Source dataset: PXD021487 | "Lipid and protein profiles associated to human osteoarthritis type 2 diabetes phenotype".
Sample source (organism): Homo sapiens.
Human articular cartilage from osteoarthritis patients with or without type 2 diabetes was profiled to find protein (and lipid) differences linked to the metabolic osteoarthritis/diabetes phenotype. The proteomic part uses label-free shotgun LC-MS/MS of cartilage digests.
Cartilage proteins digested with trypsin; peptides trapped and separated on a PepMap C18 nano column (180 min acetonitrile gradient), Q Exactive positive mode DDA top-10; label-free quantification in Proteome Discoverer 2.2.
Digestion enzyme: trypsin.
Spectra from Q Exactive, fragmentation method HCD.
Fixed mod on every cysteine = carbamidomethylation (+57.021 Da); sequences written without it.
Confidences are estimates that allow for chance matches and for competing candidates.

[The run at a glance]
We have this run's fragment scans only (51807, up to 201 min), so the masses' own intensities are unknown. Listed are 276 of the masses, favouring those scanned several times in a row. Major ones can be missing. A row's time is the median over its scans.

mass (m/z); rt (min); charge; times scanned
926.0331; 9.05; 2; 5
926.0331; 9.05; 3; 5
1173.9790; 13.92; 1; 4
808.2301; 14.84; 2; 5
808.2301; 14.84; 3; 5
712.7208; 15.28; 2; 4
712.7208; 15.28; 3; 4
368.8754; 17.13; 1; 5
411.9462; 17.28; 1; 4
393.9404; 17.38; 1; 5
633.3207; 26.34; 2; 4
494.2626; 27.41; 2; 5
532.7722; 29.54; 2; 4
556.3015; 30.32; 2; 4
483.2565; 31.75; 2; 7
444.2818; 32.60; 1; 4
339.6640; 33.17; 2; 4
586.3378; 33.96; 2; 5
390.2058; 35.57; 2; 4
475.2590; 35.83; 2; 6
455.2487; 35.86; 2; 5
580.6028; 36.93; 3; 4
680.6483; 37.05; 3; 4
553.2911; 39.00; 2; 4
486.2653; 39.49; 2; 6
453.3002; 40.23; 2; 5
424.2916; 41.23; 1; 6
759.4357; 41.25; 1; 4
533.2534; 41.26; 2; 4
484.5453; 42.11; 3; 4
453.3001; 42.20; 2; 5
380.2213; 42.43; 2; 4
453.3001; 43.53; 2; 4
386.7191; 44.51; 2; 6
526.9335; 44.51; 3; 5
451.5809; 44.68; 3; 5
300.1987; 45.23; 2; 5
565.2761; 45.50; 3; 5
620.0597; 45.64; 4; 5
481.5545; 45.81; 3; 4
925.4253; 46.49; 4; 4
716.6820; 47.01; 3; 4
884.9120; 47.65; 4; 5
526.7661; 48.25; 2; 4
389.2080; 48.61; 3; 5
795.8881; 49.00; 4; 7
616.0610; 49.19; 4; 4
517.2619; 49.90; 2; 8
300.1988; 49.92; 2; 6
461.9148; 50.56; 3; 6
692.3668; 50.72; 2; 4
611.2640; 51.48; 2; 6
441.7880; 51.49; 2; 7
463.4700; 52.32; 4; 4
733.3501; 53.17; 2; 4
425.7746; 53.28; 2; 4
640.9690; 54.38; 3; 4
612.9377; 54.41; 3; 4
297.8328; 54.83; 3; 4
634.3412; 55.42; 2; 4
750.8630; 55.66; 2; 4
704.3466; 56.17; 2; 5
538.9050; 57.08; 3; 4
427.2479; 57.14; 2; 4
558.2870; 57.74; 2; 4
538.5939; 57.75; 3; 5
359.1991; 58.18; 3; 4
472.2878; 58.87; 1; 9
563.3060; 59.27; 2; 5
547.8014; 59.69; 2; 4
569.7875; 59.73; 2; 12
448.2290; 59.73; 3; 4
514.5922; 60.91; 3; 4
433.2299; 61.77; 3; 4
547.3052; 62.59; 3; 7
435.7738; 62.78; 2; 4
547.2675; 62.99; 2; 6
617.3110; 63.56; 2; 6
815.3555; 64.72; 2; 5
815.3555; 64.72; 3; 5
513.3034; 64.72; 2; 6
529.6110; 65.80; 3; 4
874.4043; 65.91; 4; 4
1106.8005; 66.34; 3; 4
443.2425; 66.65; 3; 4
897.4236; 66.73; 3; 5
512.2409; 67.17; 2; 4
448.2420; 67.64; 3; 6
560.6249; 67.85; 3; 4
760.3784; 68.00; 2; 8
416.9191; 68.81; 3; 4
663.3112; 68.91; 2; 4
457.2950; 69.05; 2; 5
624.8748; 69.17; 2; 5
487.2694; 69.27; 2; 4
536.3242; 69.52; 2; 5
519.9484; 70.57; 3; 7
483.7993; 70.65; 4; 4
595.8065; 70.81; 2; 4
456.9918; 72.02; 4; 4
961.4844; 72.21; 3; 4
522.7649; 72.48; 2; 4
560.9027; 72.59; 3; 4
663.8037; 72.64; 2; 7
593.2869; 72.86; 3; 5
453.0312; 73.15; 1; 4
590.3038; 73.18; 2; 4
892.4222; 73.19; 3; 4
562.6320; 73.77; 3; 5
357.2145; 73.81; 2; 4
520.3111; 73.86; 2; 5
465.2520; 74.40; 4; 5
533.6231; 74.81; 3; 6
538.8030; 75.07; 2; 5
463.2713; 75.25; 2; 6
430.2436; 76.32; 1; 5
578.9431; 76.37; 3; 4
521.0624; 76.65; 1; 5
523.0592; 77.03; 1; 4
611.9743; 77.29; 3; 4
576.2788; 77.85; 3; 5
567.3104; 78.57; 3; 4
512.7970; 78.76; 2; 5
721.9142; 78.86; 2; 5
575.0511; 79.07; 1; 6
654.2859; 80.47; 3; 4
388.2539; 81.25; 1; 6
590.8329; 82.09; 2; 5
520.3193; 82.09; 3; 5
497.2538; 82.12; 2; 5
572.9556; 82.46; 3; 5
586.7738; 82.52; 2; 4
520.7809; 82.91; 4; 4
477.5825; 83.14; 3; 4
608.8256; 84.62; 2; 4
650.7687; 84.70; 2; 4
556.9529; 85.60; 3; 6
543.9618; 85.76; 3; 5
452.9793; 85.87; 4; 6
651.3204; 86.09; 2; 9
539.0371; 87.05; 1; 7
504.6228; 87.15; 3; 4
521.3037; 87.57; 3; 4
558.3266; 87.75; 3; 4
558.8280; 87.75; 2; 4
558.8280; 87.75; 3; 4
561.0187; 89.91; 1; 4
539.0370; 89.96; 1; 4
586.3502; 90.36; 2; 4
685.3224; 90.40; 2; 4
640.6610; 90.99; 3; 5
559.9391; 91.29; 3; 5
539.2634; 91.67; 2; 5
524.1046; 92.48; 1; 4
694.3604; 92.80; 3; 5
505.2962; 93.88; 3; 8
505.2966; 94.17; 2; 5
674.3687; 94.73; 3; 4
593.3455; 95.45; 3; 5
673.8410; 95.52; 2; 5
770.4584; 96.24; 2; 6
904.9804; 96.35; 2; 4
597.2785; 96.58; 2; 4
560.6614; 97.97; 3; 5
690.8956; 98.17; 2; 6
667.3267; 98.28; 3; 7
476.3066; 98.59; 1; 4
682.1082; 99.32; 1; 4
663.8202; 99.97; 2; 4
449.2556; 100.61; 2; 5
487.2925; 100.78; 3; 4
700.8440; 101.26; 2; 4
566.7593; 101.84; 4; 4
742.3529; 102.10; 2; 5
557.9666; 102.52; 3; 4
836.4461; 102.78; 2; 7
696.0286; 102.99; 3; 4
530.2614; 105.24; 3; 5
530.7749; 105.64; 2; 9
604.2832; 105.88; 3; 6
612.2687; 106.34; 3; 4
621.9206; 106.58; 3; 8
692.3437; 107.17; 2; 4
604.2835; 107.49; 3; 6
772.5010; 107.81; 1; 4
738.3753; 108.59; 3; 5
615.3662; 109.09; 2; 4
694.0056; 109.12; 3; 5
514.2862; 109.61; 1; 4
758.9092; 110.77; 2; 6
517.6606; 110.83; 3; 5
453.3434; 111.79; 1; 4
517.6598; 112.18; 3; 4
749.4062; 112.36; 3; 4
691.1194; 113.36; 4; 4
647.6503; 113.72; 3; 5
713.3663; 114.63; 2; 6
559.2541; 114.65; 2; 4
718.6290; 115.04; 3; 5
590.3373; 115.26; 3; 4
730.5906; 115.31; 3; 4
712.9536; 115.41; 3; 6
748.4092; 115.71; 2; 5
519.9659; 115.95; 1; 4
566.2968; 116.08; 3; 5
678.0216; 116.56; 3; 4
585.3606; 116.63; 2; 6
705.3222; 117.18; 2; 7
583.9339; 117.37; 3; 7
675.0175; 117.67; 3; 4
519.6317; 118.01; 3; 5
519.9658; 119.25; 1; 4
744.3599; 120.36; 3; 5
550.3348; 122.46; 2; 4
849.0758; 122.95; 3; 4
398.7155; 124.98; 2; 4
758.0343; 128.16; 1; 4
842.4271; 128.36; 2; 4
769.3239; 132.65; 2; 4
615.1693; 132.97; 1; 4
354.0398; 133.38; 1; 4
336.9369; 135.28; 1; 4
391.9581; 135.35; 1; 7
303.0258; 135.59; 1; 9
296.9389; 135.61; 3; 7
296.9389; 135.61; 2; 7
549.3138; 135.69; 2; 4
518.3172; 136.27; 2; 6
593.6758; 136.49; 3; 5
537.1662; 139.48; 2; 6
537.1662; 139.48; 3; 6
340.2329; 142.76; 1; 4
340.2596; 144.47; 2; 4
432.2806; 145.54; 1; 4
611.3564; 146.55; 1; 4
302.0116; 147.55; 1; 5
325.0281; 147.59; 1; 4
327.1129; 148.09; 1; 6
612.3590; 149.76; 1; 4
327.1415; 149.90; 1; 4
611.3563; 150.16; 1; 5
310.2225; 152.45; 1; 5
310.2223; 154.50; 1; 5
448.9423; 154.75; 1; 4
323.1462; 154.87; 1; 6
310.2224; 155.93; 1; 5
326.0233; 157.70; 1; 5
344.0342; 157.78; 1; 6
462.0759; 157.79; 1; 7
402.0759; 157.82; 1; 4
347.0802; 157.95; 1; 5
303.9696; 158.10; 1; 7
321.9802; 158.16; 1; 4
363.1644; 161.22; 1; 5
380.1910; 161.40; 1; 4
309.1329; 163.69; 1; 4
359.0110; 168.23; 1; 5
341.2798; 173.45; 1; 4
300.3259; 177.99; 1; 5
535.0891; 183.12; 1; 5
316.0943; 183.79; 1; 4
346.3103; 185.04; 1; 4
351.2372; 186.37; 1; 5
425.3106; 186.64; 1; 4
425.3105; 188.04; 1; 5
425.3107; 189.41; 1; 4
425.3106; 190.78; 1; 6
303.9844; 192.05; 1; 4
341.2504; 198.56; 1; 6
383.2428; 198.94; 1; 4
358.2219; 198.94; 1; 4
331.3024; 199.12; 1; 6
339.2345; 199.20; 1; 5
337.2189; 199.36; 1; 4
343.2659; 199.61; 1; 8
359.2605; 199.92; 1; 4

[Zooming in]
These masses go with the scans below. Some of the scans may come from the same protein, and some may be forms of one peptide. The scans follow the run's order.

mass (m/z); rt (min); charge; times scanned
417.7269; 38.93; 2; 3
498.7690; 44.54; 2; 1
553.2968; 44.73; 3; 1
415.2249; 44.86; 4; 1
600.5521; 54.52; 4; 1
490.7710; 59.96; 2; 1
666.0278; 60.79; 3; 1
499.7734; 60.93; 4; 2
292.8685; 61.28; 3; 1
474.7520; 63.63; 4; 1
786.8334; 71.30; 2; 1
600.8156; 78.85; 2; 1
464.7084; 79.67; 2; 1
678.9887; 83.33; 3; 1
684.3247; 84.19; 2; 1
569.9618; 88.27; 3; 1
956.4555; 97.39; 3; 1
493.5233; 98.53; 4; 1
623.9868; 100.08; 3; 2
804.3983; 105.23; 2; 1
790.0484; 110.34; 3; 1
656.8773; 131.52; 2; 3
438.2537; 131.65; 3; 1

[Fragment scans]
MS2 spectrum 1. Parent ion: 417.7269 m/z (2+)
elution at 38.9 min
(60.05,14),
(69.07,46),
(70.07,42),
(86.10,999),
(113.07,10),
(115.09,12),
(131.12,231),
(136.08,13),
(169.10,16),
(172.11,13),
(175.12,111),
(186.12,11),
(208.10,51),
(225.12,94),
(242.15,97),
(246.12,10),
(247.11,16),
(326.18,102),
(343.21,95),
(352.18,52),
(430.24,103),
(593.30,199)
Putative peptide: IQYSPAR (secure)
Protein: Proteoglycan 4 (PRG4, Q92954)
Fragment annotation: 175.12 (y1); 343.21 (y3); 430.24 (y4); 593.30 (y5); 242.15 (b2); 326.18 (y3-NH3); 352.18 (y6-H2O++); 225.12 (b2-NH3); 169.10 (internal-PA); 60.05 (imm. S); 70.07 (imm. P); 86.10 (imm. L/I); 136.08 (imm. Y)

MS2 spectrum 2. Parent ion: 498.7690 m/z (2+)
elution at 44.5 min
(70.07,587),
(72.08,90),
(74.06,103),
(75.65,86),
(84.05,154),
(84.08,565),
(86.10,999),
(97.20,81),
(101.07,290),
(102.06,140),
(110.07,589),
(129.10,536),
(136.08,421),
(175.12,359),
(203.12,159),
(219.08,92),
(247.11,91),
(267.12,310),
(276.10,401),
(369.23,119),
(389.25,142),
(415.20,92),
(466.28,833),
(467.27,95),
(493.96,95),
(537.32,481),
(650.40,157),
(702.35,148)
Putative peptide: GAM(ox)ALAPPPR (secure)
Protein: Growth/differentiation factor 10 (GDF10, P55107)
Fragment annotation: 175.12 (y1); 369.23 (y3); 466.28 (y4); 537.32 (y5); 650.40 (y6); 276.10 (b3); 101.07 (a2); 219.08 (internal-AM(ox)); 70.07 (imm. P); 86.10 (imm. L/I)

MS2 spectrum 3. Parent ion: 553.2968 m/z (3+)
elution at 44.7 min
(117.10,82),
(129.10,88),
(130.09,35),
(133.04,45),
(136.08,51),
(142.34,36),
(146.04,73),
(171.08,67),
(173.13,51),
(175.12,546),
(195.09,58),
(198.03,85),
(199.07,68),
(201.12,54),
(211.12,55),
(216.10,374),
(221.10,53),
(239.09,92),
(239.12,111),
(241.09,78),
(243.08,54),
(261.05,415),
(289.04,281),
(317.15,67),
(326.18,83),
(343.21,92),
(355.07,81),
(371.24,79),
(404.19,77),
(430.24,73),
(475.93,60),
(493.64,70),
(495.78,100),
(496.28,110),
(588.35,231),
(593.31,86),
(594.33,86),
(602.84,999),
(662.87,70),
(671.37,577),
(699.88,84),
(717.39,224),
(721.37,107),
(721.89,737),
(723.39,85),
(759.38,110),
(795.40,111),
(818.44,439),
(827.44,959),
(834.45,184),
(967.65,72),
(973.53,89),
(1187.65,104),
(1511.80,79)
Compared with scan 1, the neutral mass is about 823.43 Da heavier. The peaks in common include scan 1's y1, y3, y4 and y5.
Putative peptide: SQTHTIRIQYSPAR (secure)
Protein: Proteoglycan 4 (PRG4, Q92954)
Fragment annotation: 175.12 (y1); 343.21 (y3); 430.24 (y4); 593.31 (y5); 721.37 (y6); 834.45 (y7); 495.78 (y8++); 602.84 (y10++); 671.37 (y11++); 721.89 (y12++); 216.10 (b2); 317.15 (b3); 326.18 (y3-NH3); 973.53 (y8-NH3); 1187.65 (y10-NH3); 594.33 (y10-NH3++); 662.87 (y11-NH3++); 199.07 (b2-NH3); 211.12 (internal-TH-CO); 221.10 (internal-TH-H2O); 239.12 (internal-TH); 371.24 (internal-TIR); 136.08 (imm. Y)

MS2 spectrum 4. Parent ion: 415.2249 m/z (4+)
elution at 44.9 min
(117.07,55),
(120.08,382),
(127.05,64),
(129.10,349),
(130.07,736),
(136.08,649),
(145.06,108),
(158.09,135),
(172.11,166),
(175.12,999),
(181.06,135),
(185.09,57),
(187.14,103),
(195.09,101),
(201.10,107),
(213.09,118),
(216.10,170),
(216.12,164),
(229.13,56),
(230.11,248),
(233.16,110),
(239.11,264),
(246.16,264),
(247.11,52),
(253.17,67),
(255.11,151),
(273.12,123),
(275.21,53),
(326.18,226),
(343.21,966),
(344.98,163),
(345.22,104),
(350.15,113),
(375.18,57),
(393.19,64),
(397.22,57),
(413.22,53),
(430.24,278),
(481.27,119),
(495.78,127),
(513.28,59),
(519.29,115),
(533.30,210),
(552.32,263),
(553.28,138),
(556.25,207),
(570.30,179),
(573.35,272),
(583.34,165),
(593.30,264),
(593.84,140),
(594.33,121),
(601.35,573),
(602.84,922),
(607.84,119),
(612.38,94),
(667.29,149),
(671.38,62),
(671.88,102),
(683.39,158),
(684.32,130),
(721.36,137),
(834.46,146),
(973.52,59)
The same neutral mass as scan 3, at another charge and at about the same time. The peaks in common include that scan's y1, y3, y4, y5, y6, y8++, y10++ and y11++.
Putative peptide: SQTHTIRIQYSPAR (secure)
Protein: Proteoglycan 4 (PRG4, Q92954)
Fragment annotation: 175.12 (y1); 246.16 (y2); 343.21 (y3); 172.11 (y3++); 430.24 (y4); 593.30 (y5); 721.36 (y6); 495.78 (y8++); 552.32 (y9++); 602.84 (y10++); 671.38 (y11++); 216.10 (b2); 533.30 (b9++); 158.09 (y1-NH3); 229.13 (y2-NH3); 326.18 (y3-NH3); 973.52 (y8-NH3); 593.84 (y10-H2O++); 594.33 (y10-NH3++); 185.09 (internal-SP); 230.11 (internal-QT); 239.11 (internal-TH); 136.08 (imm. Y)

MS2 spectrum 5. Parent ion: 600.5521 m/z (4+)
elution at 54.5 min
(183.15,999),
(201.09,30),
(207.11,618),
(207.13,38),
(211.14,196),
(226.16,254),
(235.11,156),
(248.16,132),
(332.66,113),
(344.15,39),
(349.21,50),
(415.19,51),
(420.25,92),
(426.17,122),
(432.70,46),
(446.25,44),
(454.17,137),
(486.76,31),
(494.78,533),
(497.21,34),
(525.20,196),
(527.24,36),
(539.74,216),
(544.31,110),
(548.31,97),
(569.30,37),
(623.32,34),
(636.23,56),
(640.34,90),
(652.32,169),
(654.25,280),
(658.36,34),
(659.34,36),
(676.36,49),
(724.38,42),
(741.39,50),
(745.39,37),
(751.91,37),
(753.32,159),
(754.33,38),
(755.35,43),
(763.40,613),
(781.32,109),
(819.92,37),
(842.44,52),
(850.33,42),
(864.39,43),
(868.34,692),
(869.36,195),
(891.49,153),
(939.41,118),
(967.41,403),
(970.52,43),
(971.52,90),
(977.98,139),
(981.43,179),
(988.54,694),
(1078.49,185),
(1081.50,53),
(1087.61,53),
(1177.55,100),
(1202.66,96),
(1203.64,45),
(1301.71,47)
Putative peptide: YAPISGGDHAEVDVPKSQQATTK (secure)
Protein: Tenascin (TNC, P24821)
Fragment annotation: 248.16 (y2); 349.21 (y3); 420.25 (y4); 548.31 (y5); 676.36 (y6); 763.40 (y7); 891.49 (y8); 446.25 (y8++); 988.54 (y9); 494.78 (y9++); 1087.61 (y10); 544.31 (y10++); 1301.71 (y12); 819.92 (y15++); 623.32 (y18+++); 977.98 (y19++); 652.32 (y19+++); 235.11 (b2); 658.36 (y6-H2O); 659.34 (y6-NH3); 745.39 (y7-H2O); 970.52 (y9-H2O); 971.52 (y9-NH3); 207.11 (a2); 183.15 (internal-PI-CO); 201.09 (internal-AE); 211.14 (internal-PI); 226.16 (internal-PK); 569.30 (internal-PKSQQ); 640.34 (internal-PKSQQA)

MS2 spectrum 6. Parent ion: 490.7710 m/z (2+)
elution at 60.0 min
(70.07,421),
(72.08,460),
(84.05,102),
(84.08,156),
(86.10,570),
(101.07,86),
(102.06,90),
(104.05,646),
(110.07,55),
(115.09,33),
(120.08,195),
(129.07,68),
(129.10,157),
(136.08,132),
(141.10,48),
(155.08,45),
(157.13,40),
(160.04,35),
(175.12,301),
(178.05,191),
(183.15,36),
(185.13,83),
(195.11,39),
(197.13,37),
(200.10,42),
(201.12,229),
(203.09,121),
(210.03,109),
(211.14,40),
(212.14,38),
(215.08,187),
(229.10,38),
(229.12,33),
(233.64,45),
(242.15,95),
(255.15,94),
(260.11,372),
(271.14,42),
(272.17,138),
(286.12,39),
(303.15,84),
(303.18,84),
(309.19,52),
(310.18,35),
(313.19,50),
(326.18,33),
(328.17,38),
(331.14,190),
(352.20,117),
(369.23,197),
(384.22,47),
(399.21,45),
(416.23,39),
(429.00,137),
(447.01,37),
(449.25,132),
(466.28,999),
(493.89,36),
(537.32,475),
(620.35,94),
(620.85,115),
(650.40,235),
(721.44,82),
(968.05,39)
Compared with scan 2, the neutral mass is about 16.00 Da lighter. Recurring here: scan 2's y1, y3, y4, y5 and y6. Moved by the same mass: scan 2's b3 to 260.11.
Putative peptide: GAMALAPPPR (secure)
Protein: Growth/differentiation factor 10 (GDF10, P55107)
Fragment annotation: 175.12 (y1); 272.17 (y2); 369.23 (y3); 466.28 (y4); 537.32 (y5); 650.40 (y6); 721.44 (y7); 129.07 (b2); 260.11 (b3); 331.14 (b4); 255.15 (y2-NH3); 352.20 (y3-NH3); 449.25 (y4-NH3); 101.07 (a2); 303.15 (a4); 157.13 (internal-AL-CO); 185.13 (internal-AL); 195.11 (internal-PP); 203.09 (internal-AM); 70.07 (imm. P); 86.10 (imm. L/I); 104.05 (imm. M)

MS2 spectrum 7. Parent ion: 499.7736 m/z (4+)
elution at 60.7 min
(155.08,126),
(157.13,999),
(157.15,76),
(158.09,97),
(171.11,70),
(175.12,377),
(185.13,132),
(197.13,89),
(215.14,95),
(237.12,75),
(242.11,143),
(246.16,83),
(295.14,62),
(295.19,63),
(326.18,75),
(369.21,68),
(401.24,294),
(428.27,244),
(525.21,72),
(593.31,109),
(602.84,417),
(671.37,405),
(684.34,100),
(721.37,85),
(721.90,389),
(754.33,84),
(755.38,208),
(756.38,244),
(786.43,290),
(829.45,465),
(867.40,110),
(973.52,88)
Compared with scan 4, the neutral mass is about 338.19 Da heavier. Recurring here: that scan's y1, y2, y5, y6, y10++ and y11++.
Putative peptide: AIGPSQTHTIRIQYSPAR (secure)
Protein: Proteoglycan 4 (PRG4, Q92954)
Fragment annotation: 175.12 (y1); 246.16 (y2); 593.31 (y5); 721.37 (y6); 602.84 (y10++); 671.37 (y11++); 721.90 (y12++); 829.45 (y14++); 185.13 (b2); 158.09 (y1-NH3); 326.18 (y3-NH3); 973.52 (y8-NH3); 157.13 (a2); 155.08 (internal-GP); 171.11 (internal-IG); 197.13 (internal-TI-H2O); 215.14 (internal-TI); 242.11 (internal-GPS)

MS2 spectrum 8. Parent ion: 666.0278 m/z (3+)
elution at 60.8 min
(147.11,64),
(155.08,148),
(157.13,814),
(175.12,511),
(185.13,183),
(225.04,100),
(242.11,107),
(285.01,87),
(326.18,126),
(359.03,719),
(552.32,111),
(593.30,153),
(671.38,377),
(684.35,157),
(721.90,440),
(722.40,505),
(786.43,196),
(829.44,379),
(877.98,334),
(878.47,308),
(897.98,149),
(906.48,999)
Same neutral mass as scan 7, in a different charge state and at about the same time. Recurring here: that scan's b2, y1, y5, y11++, y12++ and y14++.
Putative peptide: AIGPSQTHTIRIQYSPAR (probable)
Protein: Proteoglycan 4 (PRG4, Q92954)
Fragment annotation: 175.12 (y1); 593.30 (y5); 552.32 (y9++); 671.38 (y11++); 721.90 (y12++); 829.44 (y14++); 877.98 (y15++); 906.48 (y16++); 185.13 (b2); 326.18 (y3-NH3); 897.98 (y16-NH3++); 157.13 (a2); 155.08 (internal-GP); 242.11 (internal-GPS)

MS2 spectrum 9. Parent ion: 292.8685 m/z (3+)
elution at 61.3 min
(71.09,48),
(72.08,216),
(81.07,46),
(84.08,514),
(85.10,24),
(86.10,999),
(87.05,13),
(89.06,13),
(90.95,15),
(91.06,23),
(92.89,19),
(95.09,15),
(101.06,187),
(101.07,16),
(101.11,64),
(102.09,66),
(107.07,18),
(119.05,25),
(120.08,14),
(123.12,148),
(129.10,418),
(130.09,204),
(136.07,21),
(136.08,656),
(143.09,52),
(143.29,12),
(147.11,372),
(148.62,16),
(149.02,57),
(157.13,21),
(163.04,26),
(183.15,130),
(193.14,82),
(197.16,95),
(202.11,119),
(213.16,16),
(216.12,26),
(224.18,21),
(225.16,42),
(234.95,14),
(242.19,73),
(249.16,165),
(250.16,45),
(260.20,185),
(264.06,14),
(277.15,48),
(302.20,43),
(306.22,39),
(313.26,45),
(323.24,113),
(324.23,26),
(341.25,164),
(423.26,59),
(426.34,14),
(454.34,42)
Putative peptide: KLVLYLK (secure)
Protein: Secreted frizzled-related protein 1 (SFRP1, Q8N474)
Fragment annotation: 147.11 (y1); 260.20 (y2); 423.26 (y3); 242.19 (b2); 341.25 (b3); 454.34 (b4); 129.10 (y1-H2O); 130.09 (y1-NH3); 224.18 (b2-H2O); 225.16 (b2-NH3); 323.24 (b3-H2O); 324.23 (b3-NH3); 101.11 (a1); 313.26 (a3); 426.34 (a4); 213.16 (internal-LV); 249.16 (internal-LY-CO); 277.15 (internal-LY); 72.08 (imm. V); 84.08 (imm. K-NH3); 86.10 (imm. L/I); 136.08 (imm. Y)

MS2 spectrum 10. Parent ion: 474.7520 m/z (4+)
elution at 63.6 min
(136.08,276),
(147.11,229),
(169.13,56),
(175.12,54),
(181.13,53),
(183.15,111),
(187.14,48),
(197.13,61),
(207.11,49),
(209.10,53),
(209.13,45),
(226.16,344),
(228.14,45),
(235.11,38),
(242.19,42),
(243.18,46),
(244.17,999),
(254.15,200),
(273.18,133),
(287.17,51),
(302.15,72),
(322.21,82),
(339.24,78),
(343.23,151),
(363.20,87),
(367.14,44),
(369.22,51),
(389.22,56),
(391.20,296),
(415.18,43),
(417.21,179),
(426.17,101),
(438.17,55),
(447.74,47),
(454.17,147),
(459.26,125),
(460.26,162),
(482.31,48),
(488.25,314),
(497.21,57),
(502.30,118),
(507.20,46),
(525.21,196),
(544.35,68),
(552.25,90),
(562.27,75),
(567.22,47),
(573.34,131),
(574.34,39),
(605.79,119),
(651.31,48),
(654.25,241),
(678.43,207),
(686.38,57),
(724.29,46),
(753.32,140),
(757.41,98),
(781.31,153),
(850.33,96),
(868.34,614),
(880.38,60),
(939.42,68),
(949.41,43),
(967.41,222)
Putative peptide: IKYAPISGGDHAEVDVPK (secure)
Protein: Tenascin (TNC, P24821)
Fragment annotation: 147.11 (y1); 244.17 (y2); 343.23 (y3); 686.38 (y6); 757.41 (y7); 447.74 (y8++); 562.27 (y11++); 605.79 (y12++); 242.19 (b2); 573.34 (b5); 287.17 (b5++); 226.16 (y2-H2O); 459.26 (b4-NH3); 363.20 (internal-KYA); 367.14 (internal-GGDH); 415.18 (internal-AEVD); 136.08 (imm. Y)

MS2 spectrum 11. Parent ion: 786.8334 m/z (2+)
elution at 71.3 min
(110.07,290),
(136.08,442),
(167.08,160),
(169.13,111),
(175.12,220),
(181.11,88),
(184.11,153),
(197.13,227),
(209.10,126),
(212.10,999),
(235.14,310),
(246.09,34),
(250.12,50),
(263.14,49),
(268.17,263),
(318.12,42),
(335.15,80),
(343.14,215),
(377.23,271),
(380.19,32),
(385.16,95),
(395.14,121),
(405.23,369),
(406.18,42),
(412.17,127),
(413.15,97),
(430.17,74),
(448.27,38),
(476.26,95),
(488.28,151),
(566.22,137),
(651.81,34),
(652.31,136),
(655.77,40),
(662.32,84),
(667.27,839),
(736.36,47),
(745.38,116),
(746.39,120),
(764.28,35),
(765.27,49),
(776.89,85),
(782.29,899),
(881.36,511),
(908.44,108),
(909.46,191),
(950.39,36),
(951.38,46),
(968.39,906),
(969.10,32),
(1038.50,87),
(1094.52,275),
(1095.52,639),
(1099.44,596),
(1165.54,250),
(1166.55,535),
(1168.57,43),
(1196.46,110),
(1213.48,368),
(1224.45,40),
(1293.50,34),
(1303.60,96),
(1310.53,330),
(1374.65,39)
Putative peptide: VYPNMSVDTCACR (secure)
Protein: Growth/differentiation factor 10 (GDF10, P55107)
Fragment annotation: 175.12 (y1); 335.15 (y2); 406.18 (y3); 566.22 (y4); 667.27 (y5); 782.29 (y6); 881.36 (y7); 968.39 (y8); 1099.44 (y9); 1213.48 (y10); 1310.53 (y11); 655.77 (y11++); 263.14 (b2); 318.12 (y2-NH3); 764.28 (y6-H2O); 765.27 (y6-NH3); 950.39 (y8-H2O); 1196.46 (y10-NH3); 1293.50 (y11-NH3); 235.14 (a2); 184.11 (internal-PN-CO); 212.10 (internal-PN); 246.09 (internal-NM); 343.14 (internal-PNM); 430.17 (internal-PNMS); 136.08 (imm. Y)

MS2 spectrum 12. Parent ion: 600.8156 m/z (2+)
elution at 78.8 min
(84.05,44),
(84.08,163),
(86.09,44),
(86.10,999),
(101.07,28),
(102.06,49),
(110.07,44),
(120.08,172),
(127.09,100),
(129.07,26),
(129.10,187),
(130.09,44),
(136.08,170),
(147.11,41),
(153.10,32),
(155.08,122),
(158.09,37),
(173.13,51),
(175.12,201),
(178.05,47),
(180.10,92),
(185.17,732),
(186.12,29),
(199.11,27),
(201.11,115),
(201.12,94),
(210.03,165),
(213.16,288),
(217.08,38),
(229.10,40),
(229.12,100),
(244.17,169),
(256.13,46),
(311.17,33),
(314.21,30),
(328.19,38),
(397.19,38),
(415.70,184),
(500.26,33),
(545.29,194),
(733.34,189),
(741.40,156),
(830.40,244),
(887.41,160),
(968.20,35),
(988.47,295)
Putative peptide: LVTGPMGPCLR (secure)
Protein: Inter-alpha-trypsin inhibitor heavy chain H6 (ITIH6, Q6UXX5)
Fragment annotation: 175.12 (y1); 545.29 (y4); 733.34 (y6); 830.40 (y7); 415.70 (y7++); 887.41 (y8); 988.47 (y9); 213.16 (b2); 314.21 (b3); 158.09 (y1-NH3); 185.17 (a2); 127.09 (internal-GP-CO); 155.08 (internal-GP); 173.13 (internal-VT-CO); 201.11 (internal-PM-CO); 201.12 (internal-VT); 229.10 (internal-PM); 256.13 (internal-TGP); 86.10 (imm. L/I)

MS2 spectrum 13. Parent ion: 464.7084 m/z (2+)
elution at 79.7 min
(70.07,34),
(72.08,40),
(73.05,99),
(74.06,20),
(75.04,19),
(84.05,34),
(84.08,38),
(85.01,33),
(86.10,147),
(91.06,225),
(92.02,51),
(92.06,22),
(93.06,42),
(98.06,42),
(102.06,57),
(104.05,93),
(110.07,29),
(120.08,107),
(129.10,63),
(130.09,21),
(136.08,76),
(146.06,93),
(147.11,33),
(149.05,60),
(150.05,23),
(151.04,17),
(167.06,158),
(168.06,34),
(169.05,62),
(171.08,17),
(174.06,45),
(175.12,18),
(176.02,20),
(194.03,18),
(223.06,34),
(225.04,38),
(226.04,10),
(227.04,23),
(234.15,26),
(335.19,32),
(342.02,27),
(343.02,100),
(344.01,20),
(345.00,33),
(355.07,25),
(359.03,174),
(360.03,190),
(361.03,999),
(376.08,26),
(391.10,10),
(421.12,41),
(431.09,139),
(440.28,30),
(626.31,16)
Putative peptide: (ac)-MESGFTSK (probable)
Protein: Nicotinamide N-methyltransferase (NNMT, P40261)
Fragment annotation: 147.11 (y1); 234.15 (y2); 335.19 (y3); 626.31 (y6); 174.06 (b1); 129.10 (y1-H2O); 130.09 (y1-NH3); 146.06 (a1); 74.06 (imm. T); 84.05 (imm. E-H2O); 84.08 (imm. K-NH3); 102.06 (imm. E); 104.05 (imm. M); 120.08 (imm. F)

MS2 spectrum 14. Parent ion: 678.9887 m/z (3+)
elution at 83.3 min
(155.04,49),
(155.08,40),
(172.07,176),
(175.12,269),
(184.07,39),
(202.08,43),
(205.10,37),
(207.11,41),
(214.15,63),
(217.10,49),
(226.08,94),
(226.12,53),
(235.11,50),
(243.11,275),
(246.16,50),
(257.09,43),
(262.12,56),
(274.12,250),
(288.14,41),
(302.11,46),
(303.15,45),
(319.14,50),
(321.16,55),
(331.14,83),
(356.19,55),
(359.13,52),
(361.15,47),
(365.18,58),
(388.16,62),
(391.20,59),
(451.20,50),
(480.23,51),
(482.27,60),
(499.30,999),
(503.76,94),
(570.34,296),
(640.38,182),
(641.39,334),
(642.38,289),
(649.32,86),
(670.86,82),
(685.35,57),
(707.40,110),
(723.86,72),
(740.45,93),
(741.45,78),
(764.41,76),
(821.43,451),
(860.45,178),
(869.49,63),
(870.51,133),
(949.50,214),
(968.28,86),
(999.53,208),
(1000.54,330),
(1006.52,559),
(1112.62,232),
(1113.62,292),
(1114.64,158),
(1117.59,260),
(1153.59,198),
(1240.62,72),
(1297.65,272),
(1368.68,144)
Putative peptide: GNFGGSFAGSFGGAGGHAPGVAR (secure)
Protein: Heterogeneous nuclear ribonucleoprotein M (HNRNPM, P52272)
Fragment annotation: 175.12 (y1); 246.16 (y2); 499.30 (y5); 570.34 (y6); 707.40 (y7); 764.41 (y8); 821.43 (y9); 949.50 (y11); 1006.52 (y12); 503.76 (y12++); 1153.59 (y13); 1240.62 (y14); 1297.65 (y15); 649.32 (y15++); 1368.68 (y16); 172.07 (b2); 319.14 (b3); 482.27 (y5-NH3); 155.04 (b2-NH3); 302.11 (b3-NH3); 359.13 (b4-NH3); 155.08 (internal-PG); 184.07 (internal-GGS-H2O); 202.08 (internal-GGS); 205.10 (internal-FG); 207.11 (internal-SF-CO); 217.10 (internal-SF-H2O); 226.12 (internal-APG); 235.11 (internal-SF); 243.11 (internal-GGAG); 262.12 (internal-NF)

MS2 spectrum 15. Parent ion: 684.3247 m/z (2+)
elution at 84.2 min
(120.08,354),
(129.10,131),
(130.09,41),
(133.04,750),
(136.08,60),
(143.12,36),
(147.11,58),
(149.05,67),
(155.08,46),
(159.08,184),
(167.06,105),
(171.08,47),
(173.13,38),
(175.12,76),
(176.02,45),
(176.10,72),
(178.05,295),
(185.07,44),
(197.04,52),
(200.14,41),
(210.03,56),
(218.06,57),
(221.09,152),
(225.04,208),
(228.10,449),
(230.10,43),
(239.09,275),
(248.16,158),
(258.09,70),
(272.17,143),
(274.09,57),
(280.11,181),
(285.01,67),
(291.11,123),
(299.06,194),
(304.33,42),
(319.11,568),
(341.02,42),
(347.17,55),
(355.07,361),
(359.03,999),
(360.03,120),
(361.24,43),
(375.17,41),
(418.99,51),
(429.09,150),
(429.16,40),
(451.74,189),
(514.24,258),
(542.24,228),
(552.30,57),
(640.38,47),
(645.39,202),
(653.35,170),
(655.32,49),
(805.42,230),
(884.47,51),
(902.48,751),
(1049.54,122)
Putative peptide: TGCFPCGGGLLTK (secure)
Protein: Signal peptide, CUB and EGF-like domain-containing protein 1 (SCUBE1, Q8IWY4)
Fragment annotation: 147.11 (y1); 248.16 (y2); 361.24 (y3); 645.39 (y7); 805.42 (y8); 902.48 (y9); 451.74 (y9++); 1049.54 (y10); 159.08 (b2); 319.11 (b3); 129.10 (y1-H2O); 130.09 (y1-NH3); 884.47 (y9-H2O); 291.11 (a3); 429.16 (internal-PCGGG); 542.24 (internal-PCGGGL); 120.08 (imm. F); 133.04 (imm. C(cam))

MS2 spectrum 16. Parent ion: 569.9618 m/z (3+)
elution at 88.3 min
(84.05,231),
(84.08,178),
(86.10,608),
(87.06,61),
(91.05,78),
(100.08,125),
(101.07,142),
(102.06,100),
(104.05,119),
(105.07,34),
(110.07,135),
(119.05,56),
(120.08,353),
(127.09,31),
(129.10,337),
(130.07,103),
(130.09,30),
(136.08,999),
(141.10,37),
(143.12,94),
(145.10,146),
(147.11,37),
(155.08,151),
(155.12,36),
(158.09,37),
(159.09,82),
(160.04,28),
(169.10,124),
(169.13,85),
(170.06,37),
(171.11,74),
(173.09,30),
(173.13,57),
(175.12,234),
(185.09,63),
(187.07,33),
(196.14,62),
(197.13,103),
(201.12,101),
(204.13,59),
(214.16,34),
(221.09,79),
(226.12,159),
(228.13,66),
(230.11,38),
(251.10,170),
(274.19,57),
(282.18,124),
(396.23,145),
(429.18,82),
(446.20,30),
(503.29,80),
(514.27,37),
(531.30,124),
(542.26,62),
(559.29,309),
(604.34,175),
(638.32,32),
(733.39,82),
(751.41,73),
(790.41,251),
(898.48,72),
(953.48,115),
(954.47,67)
Putative peptide: PALNYPVYGETTQVR (secure)
Protein: Proteoglycan 4 (PRG4, Q92954)
Fragment annotation: 175.12 (y1); 274.19 (y2); 503.29 (y4); 604.34 (y5); 733.39 (y6); 790.41 (y7); 953.48 (y8); 169.10 (b2); 282.18 (b3); 396.23 (b4); 559.29 (b5); 158.09 (y1-NH3); 542.26 (b5-NH3); 638.32 (b6-H2O); 141.10 (a2); 531.30 (a5); 169.13 (internal-PV-CO); 187.07 (internal-GE); 197.13 (internal-PV); 221.09 (internal-YG); 228.13 (internal-LN); 230.11 (internal-TQ); 84.05 (imm. E-H2O); 86.10 (imm. L/I); 87.06 (imm. N); 101.07 (imm. Q); 102.06 (imm. E); 136.08 (imm. Y)

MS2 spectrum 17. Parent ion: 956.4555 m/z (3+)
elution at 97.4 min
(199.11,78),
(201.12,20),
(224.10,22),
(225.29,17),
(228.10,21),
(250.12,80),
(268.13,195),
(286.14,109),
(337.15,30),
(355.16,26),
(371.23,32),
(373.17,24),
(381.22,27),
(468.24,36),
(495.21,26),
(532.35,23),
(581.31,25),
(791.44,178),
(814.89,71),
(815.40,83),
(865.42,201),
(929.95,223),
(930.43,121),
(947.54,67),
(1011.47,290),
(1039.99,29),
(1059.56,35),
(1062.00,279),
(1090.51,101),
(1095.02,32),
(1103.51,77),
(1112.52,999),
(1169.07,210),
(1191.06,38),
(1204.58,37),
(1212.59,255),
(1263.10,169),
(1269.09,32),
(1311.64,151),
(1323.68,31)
Putative peptide: SASPTSITTYETCQTYERPIAFTSR (secure)
Protein: Signal peptide, CUB and EGF-like domain-containing protein 1 (SCUBE1, Q8IWY4)
Fragment annotation: 581.31 (y5); 791.44 (y7); 947.54 (y8); 814.89 (y13++); 865.42 (y14++); 929.95 (y15++); 1011.47 (y16++); 1062.00 (y17++); 1112.52 (y18++); 1169.07 (y19++); 1212.59 (y20++); 1263.10 (y21++); 1311.64 (y22++); 1059.56 (y9-NH3); 1323.68 (y11-NH3); 1103.51 (y18-H2O++); 228.10 (b3-H2O); 199.11 (internal-PT); 201.12 (internal-SI); 268.13 (internal-SPT-H2O); 286.14 (internal-SPT); 373.17 (internal-SPTS); 815.40 (y13++ isotope)

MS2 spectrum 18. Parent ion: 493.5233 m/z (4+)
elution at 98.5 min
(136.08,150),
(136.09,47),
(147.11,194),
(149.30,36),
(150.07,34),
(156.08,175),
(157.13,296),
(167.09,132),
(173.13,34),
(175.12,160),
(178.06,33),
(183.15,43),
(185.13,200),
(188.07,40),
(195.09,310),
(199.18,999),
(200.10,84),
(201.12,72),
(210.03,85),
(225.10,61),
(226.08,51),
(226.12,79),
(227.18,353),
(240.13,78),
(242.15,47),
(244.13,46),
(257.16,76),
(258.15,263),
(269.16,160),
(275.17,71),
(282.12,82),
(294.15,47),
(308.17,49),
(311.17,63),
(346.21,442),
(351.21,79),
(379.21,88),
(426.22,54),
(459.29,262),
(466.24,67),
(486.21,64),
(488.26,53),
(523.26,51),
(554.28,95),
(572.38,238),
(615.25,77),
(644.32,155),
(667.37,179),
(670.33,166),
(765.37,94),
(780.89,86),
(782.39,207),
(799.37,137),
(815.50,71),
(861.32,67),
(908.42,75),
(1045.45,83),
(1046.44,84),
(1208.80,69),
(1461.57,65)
Putative peptide: IIALGHSGFEMDKLIAQK (probable)
Protein: 5'-nucleotidase (NT5E, P21589)
Fragment annotation: 147.11 (y1); 275.17 (y2); 346.21 (y3); 459.29 (y4); 572.38 (y5); 815.50 (y7); 780.89 (y14++); 227.18 (b2); 257.16 (y2-H2O); 258.15 (y2-NH3); 199.18 (a2); 242.15 (internal-ALG); 282.12 (internal-GHS); 308.17 (internal-LGH); 379.21 (internal-ALGH)

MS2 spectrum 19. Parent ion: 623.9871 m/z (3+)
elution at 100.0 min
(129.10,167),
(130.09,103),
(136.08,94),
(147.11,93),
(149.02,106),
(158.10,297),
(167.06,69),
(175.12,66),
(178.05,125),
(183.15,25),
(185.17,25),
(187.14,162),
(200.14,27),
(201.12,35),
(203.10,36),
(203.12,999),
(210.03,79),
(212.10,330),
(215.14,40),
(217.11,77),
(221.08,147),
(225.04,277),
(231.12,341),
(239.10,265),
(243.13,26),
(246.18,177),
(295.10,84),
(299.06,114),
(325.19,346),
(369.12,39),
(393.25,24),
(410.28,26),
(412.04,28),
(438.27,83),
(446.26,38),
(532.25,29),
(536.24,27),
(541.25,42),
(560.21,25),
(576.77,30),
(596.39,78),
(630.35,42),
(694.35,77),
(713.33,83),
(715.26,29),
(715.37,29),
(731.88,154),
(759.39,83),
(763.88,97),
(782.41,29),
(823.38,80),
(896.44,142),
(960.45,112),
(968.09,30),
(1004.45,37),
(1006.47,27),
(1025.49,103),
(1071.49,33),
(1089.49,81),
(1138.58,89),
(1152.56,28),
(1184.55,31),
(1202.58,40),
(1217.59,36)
Putative peptide: MVLPNLLEHETM(ox)AEVK (secure)
Protein: Secreted frizzled-related protein 1 (SFRP1, Q8N474)
Fragment annotation: 147.11 (y1); 246.18 (y2); 446.26 (y4); 694.35 (y6); 823.38 (y7); 960.45 (y8); 1089.49 (y9); 1202.58 (y10); 763.88 (y13++); 231.12 (b2); 129.10 (y1-H2O); 130.09 (y1-NH3); 630.35 (y6-CH4SO); 759.39 (y7-CH4SO); 896.44 (y8-CH4SO); 1025.49 (y9-CH4SO); 536.24 (y9-H2O++); 1138.58 (y10-CH4SO); 731.88 (y13-CH4SO++); 203.12 (a2); 325.19 (internal-LPN); 438.27 (internal-LPNL)

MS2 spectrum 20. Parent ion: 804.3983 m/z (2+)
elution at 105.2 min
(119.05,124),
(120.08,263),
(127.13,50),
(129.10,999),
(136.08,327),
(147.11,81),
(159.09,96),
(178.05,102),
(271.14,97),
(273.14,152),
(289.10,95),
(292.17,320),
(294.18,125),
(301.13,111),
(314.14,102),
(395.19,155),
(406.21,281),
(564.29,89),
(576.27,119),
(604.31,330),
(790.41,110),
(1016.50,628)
Putative peptide: YKNWPESVYFFK (secure)
Protein: Proteoglycan 4 (PRG4, Q92954)
Fragment annotation: 147.11 (y1); 294.18 (y2); 604.31 (y4); 790.41 (y6); 1016.50 (y8); 292.17 (b2); 406.21 (b3); 129.10 (y1-H2O); 273.14 (internal-NW-CO); 301.13 (internal-NW); 314.14 (internal-PES); 576.27 (internal-PESVY); 120.08 (imm. F); 136.08 (imm. Y); 159.09 (imm. W)

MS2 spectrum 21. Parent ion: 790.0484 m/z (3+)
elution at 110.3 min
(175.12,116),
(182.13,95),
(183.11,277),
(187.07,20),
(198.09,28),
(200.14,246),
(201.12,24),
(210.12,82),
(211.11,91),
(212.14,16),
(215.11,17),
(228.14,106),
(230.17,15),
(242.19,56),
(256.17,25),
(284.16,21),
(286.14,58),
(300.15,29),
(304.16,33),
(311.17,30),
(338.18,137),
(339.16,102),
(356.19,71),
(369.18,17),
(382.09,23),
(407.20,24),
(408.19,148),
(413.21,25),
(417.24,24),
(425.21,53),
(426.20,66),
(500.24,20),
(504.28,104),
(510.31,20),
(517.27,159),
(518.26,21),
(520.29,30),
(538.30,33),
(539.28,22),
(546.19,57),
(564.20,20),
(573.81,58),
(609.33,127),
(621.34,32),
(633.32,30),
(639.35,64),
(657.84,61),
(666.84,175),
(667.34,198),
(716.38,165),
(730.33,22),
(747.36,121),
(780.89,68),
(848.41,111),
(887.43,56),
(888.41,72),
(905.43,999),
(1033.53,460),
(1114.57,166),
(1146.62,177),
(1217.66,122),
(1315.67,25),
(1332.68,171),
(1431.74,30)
Putative peptide: M(ox)GANNLERMGLERMGANSLER picked at isotope +3 (outside chance); else MGANNLERM(ox)GLERMGANSLER picked at isotope +3 (outside chance)
Too few site-determining ions to place the modification firmly.
Protein: Heterogeneous nuclear ribonucleoprotein M (HNRNPM, P52272), if the peptide is right
Fragment annotation (best match): 175.12 (y1); 304.16 (y2); 417.24 (y3); 504.28 (y4); 1033.53 (y9); 517.27 (y9++); 1332.68 (y12); 666.84 (y12++); 657.84 (y12-H2O++); 300.15 (internal-GLE); 667.34 (y12++ isotope)

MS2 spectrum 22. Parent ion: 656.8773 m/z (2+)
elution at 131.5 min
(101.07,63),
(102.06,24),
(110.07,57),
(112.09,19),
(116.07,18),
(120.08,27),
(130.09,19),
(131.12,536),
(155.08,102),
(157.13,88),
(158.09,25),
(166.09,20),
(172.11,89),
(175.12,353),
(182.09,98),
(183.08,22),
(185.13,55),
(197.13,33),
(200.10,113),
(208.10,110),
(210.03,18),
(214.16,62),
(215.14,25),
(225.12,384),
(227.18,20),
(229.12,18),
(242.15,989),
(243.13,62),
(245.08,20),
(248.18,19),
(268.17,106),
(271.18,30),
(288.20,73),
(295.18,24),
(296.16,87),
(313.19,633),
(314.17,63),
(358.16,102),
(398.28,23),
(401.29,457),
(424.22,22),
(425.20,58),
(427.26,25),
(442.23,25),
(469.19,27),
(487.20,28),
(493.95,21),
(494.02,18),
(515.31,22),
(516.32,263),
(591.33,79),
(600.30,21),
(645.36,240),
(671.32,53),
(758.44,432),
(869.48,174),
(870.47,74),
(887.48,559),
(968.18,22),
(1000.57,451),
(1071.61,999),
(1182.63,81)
Putative peptide: IQAIELEDLLR (secure)
Protein: Biglycan (BGN, P21810)
Fragment annotation: 175.12 (y1); 288.20 (y2); 401.29 (y3); 516.32 (y4); 645.36 (y5); 758.44 (y6); 887.48 (y7); 1000.57 (y8); 1071.61 (y9); 242.15 (b2); 313.19 (b3); 158.09 (y1-NH3); 271.18 (y2-NH3); 869.48 (y7-H2O); 1182.63 (y10-NH3); 591.33 (y10-H2O++); 225.12 (b2-NH3); 295.18 (b3-H2O); 296.16 (b3-NH3); 214.16 (a2); 157.13 (internal-AI-CO); 172.11 (internal-QA-CO); 185.13 (internal-AI); 200.10 (internal-QA); 215.14 (internal-IE-CO); 227.18 (internal-LL); 229.12 (internal-DL); 243.13 (internal-IE); 245.08 (internal-ED); 314.17 (internal-AIE); 358.16 (internal-LED); 427.26 (internal-AIEL); 442.23 (internal-QAIE); 487.20 (internal-ELED); 101.07 (imm. Q); 102.06 (imm. E); 112.09 (imm. R-NH3)

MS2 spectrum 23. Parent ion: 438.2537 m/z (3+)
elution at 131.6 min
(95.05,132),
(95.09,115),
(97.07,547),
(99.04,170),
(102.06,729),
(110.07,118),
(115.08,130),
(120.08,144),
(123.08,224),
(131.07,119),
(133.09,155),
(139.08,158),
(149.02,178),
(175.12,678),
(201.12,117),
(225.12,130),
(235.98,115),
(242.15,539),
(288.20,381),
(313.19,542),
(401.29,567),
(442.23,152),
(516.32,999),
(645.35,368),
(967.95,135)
Same neutral mass as scan 22, at another charge and at about the same time. Shared peaks include scan 22's b2, b3, y1, y2, y3, y4 and y5.
Putative peptide: IQAIELEDLLR (secure)
Protein: Biglycan (BGN, P21810)
Fragment annotation: 175.12 (y1); 288.20 (y2); 401.29 (y3); 516.32 (y4); 645.35 (y5); 242.15 (b2); 313.19 (b3); 225.12 (b2-NH3); 442.23 (internal-QAIE); 102.06 (imm. E)

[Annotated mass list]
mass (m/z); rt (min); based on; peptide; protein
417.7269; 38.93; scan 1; IQYSPAR; PRG4
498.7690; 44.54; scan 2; GAM(ox)ALAPPPR; GDF10
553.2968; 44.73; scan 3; SQTHTIRIQYSPAR; PRG4
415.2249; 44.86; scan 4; SQTHTIRIQYSPAR; PRG4
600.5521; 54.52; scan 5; YAPISGGDHAEVDVPKSQQATTK; TNC
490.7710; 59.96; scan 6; GAMALAPPPR; GDF10
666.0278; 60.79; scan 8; AIGPSQTHTIRIQYSPAR; PRG4
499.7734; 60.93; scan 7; AIGPSQTHTIRIQYSPAR; PRG4
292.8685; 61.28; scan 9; KLVLYLK; SFRP1
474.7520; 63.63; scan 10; IKYAPISGGDHAEVDVPK; TNC
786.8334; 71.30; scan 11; VYPNMSVDTCACR; GDF10
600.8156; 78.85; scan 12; LVTGPMGPCLR; ITIH6
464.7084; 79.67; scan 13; (ac)-MESGFTSK; NNMT
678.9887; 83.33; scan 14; GNFGGSFAGSFGGAGGHAPGVAR; HNRNPM
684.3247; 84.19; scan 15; TGCFPCGGGLLTK; SCUBE1
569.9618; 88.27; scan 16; PALNYPVYGETTQVR; PRG4
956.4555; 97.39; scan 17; SASPTSITTYETCQTYERPIAFTSR; SCUBE1
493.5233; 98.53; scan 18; IIALGHSGFEMDKLIAQK; NT5E
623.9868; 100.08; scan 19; MVLPNLLEHETM(ox)AEVK; SFRP1
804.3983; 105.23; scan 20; YKNWPESVYFFK; PRG4
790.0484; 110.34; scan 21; M(ox)GANNLERMGLERMGANSLER picked at isotope +3 (only a guess); HNRNPM, if the peptide is right
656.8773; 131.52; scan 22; IQAIELEDLLR; BGN
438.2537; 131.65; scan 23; IQAIELEDLLR; BGN

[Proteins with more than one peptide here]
- Scans 1, 3, 4, 7, 8, 16 and 20: 5 peptides of Proteoglycan 4 (PRG4, Q92954). These scans cover residues 1252-1263, 1286-1300 and 1307-1324 of its 1404 residues.
- Scans 2, 6 and 11: 2 peptides of Growth/differentiation factor 10 (GDF10, P55107). These scans cover residues 189-198 and 466-478 of its 478 residues.
- Scans 5 and 10: 2 peptides of Tenascin (TNC, P24821). These scans cover residues 925-949 of its 2201 residues.
- Scans 9 and 19: 2 peptides of Secreted frizzled-related protein 1 (SFRP1, Q8N474). These scans cover residues 76-91 and 245-251 of its 314 residues.
- Scans 15 and 17: 2 peptides of Signal peptide, CUB and EGF-like domain-containing protein 1 (SCUBE1, Q8IWY4). These scans cover residues 715-727 and 860-884 of its 988 residues.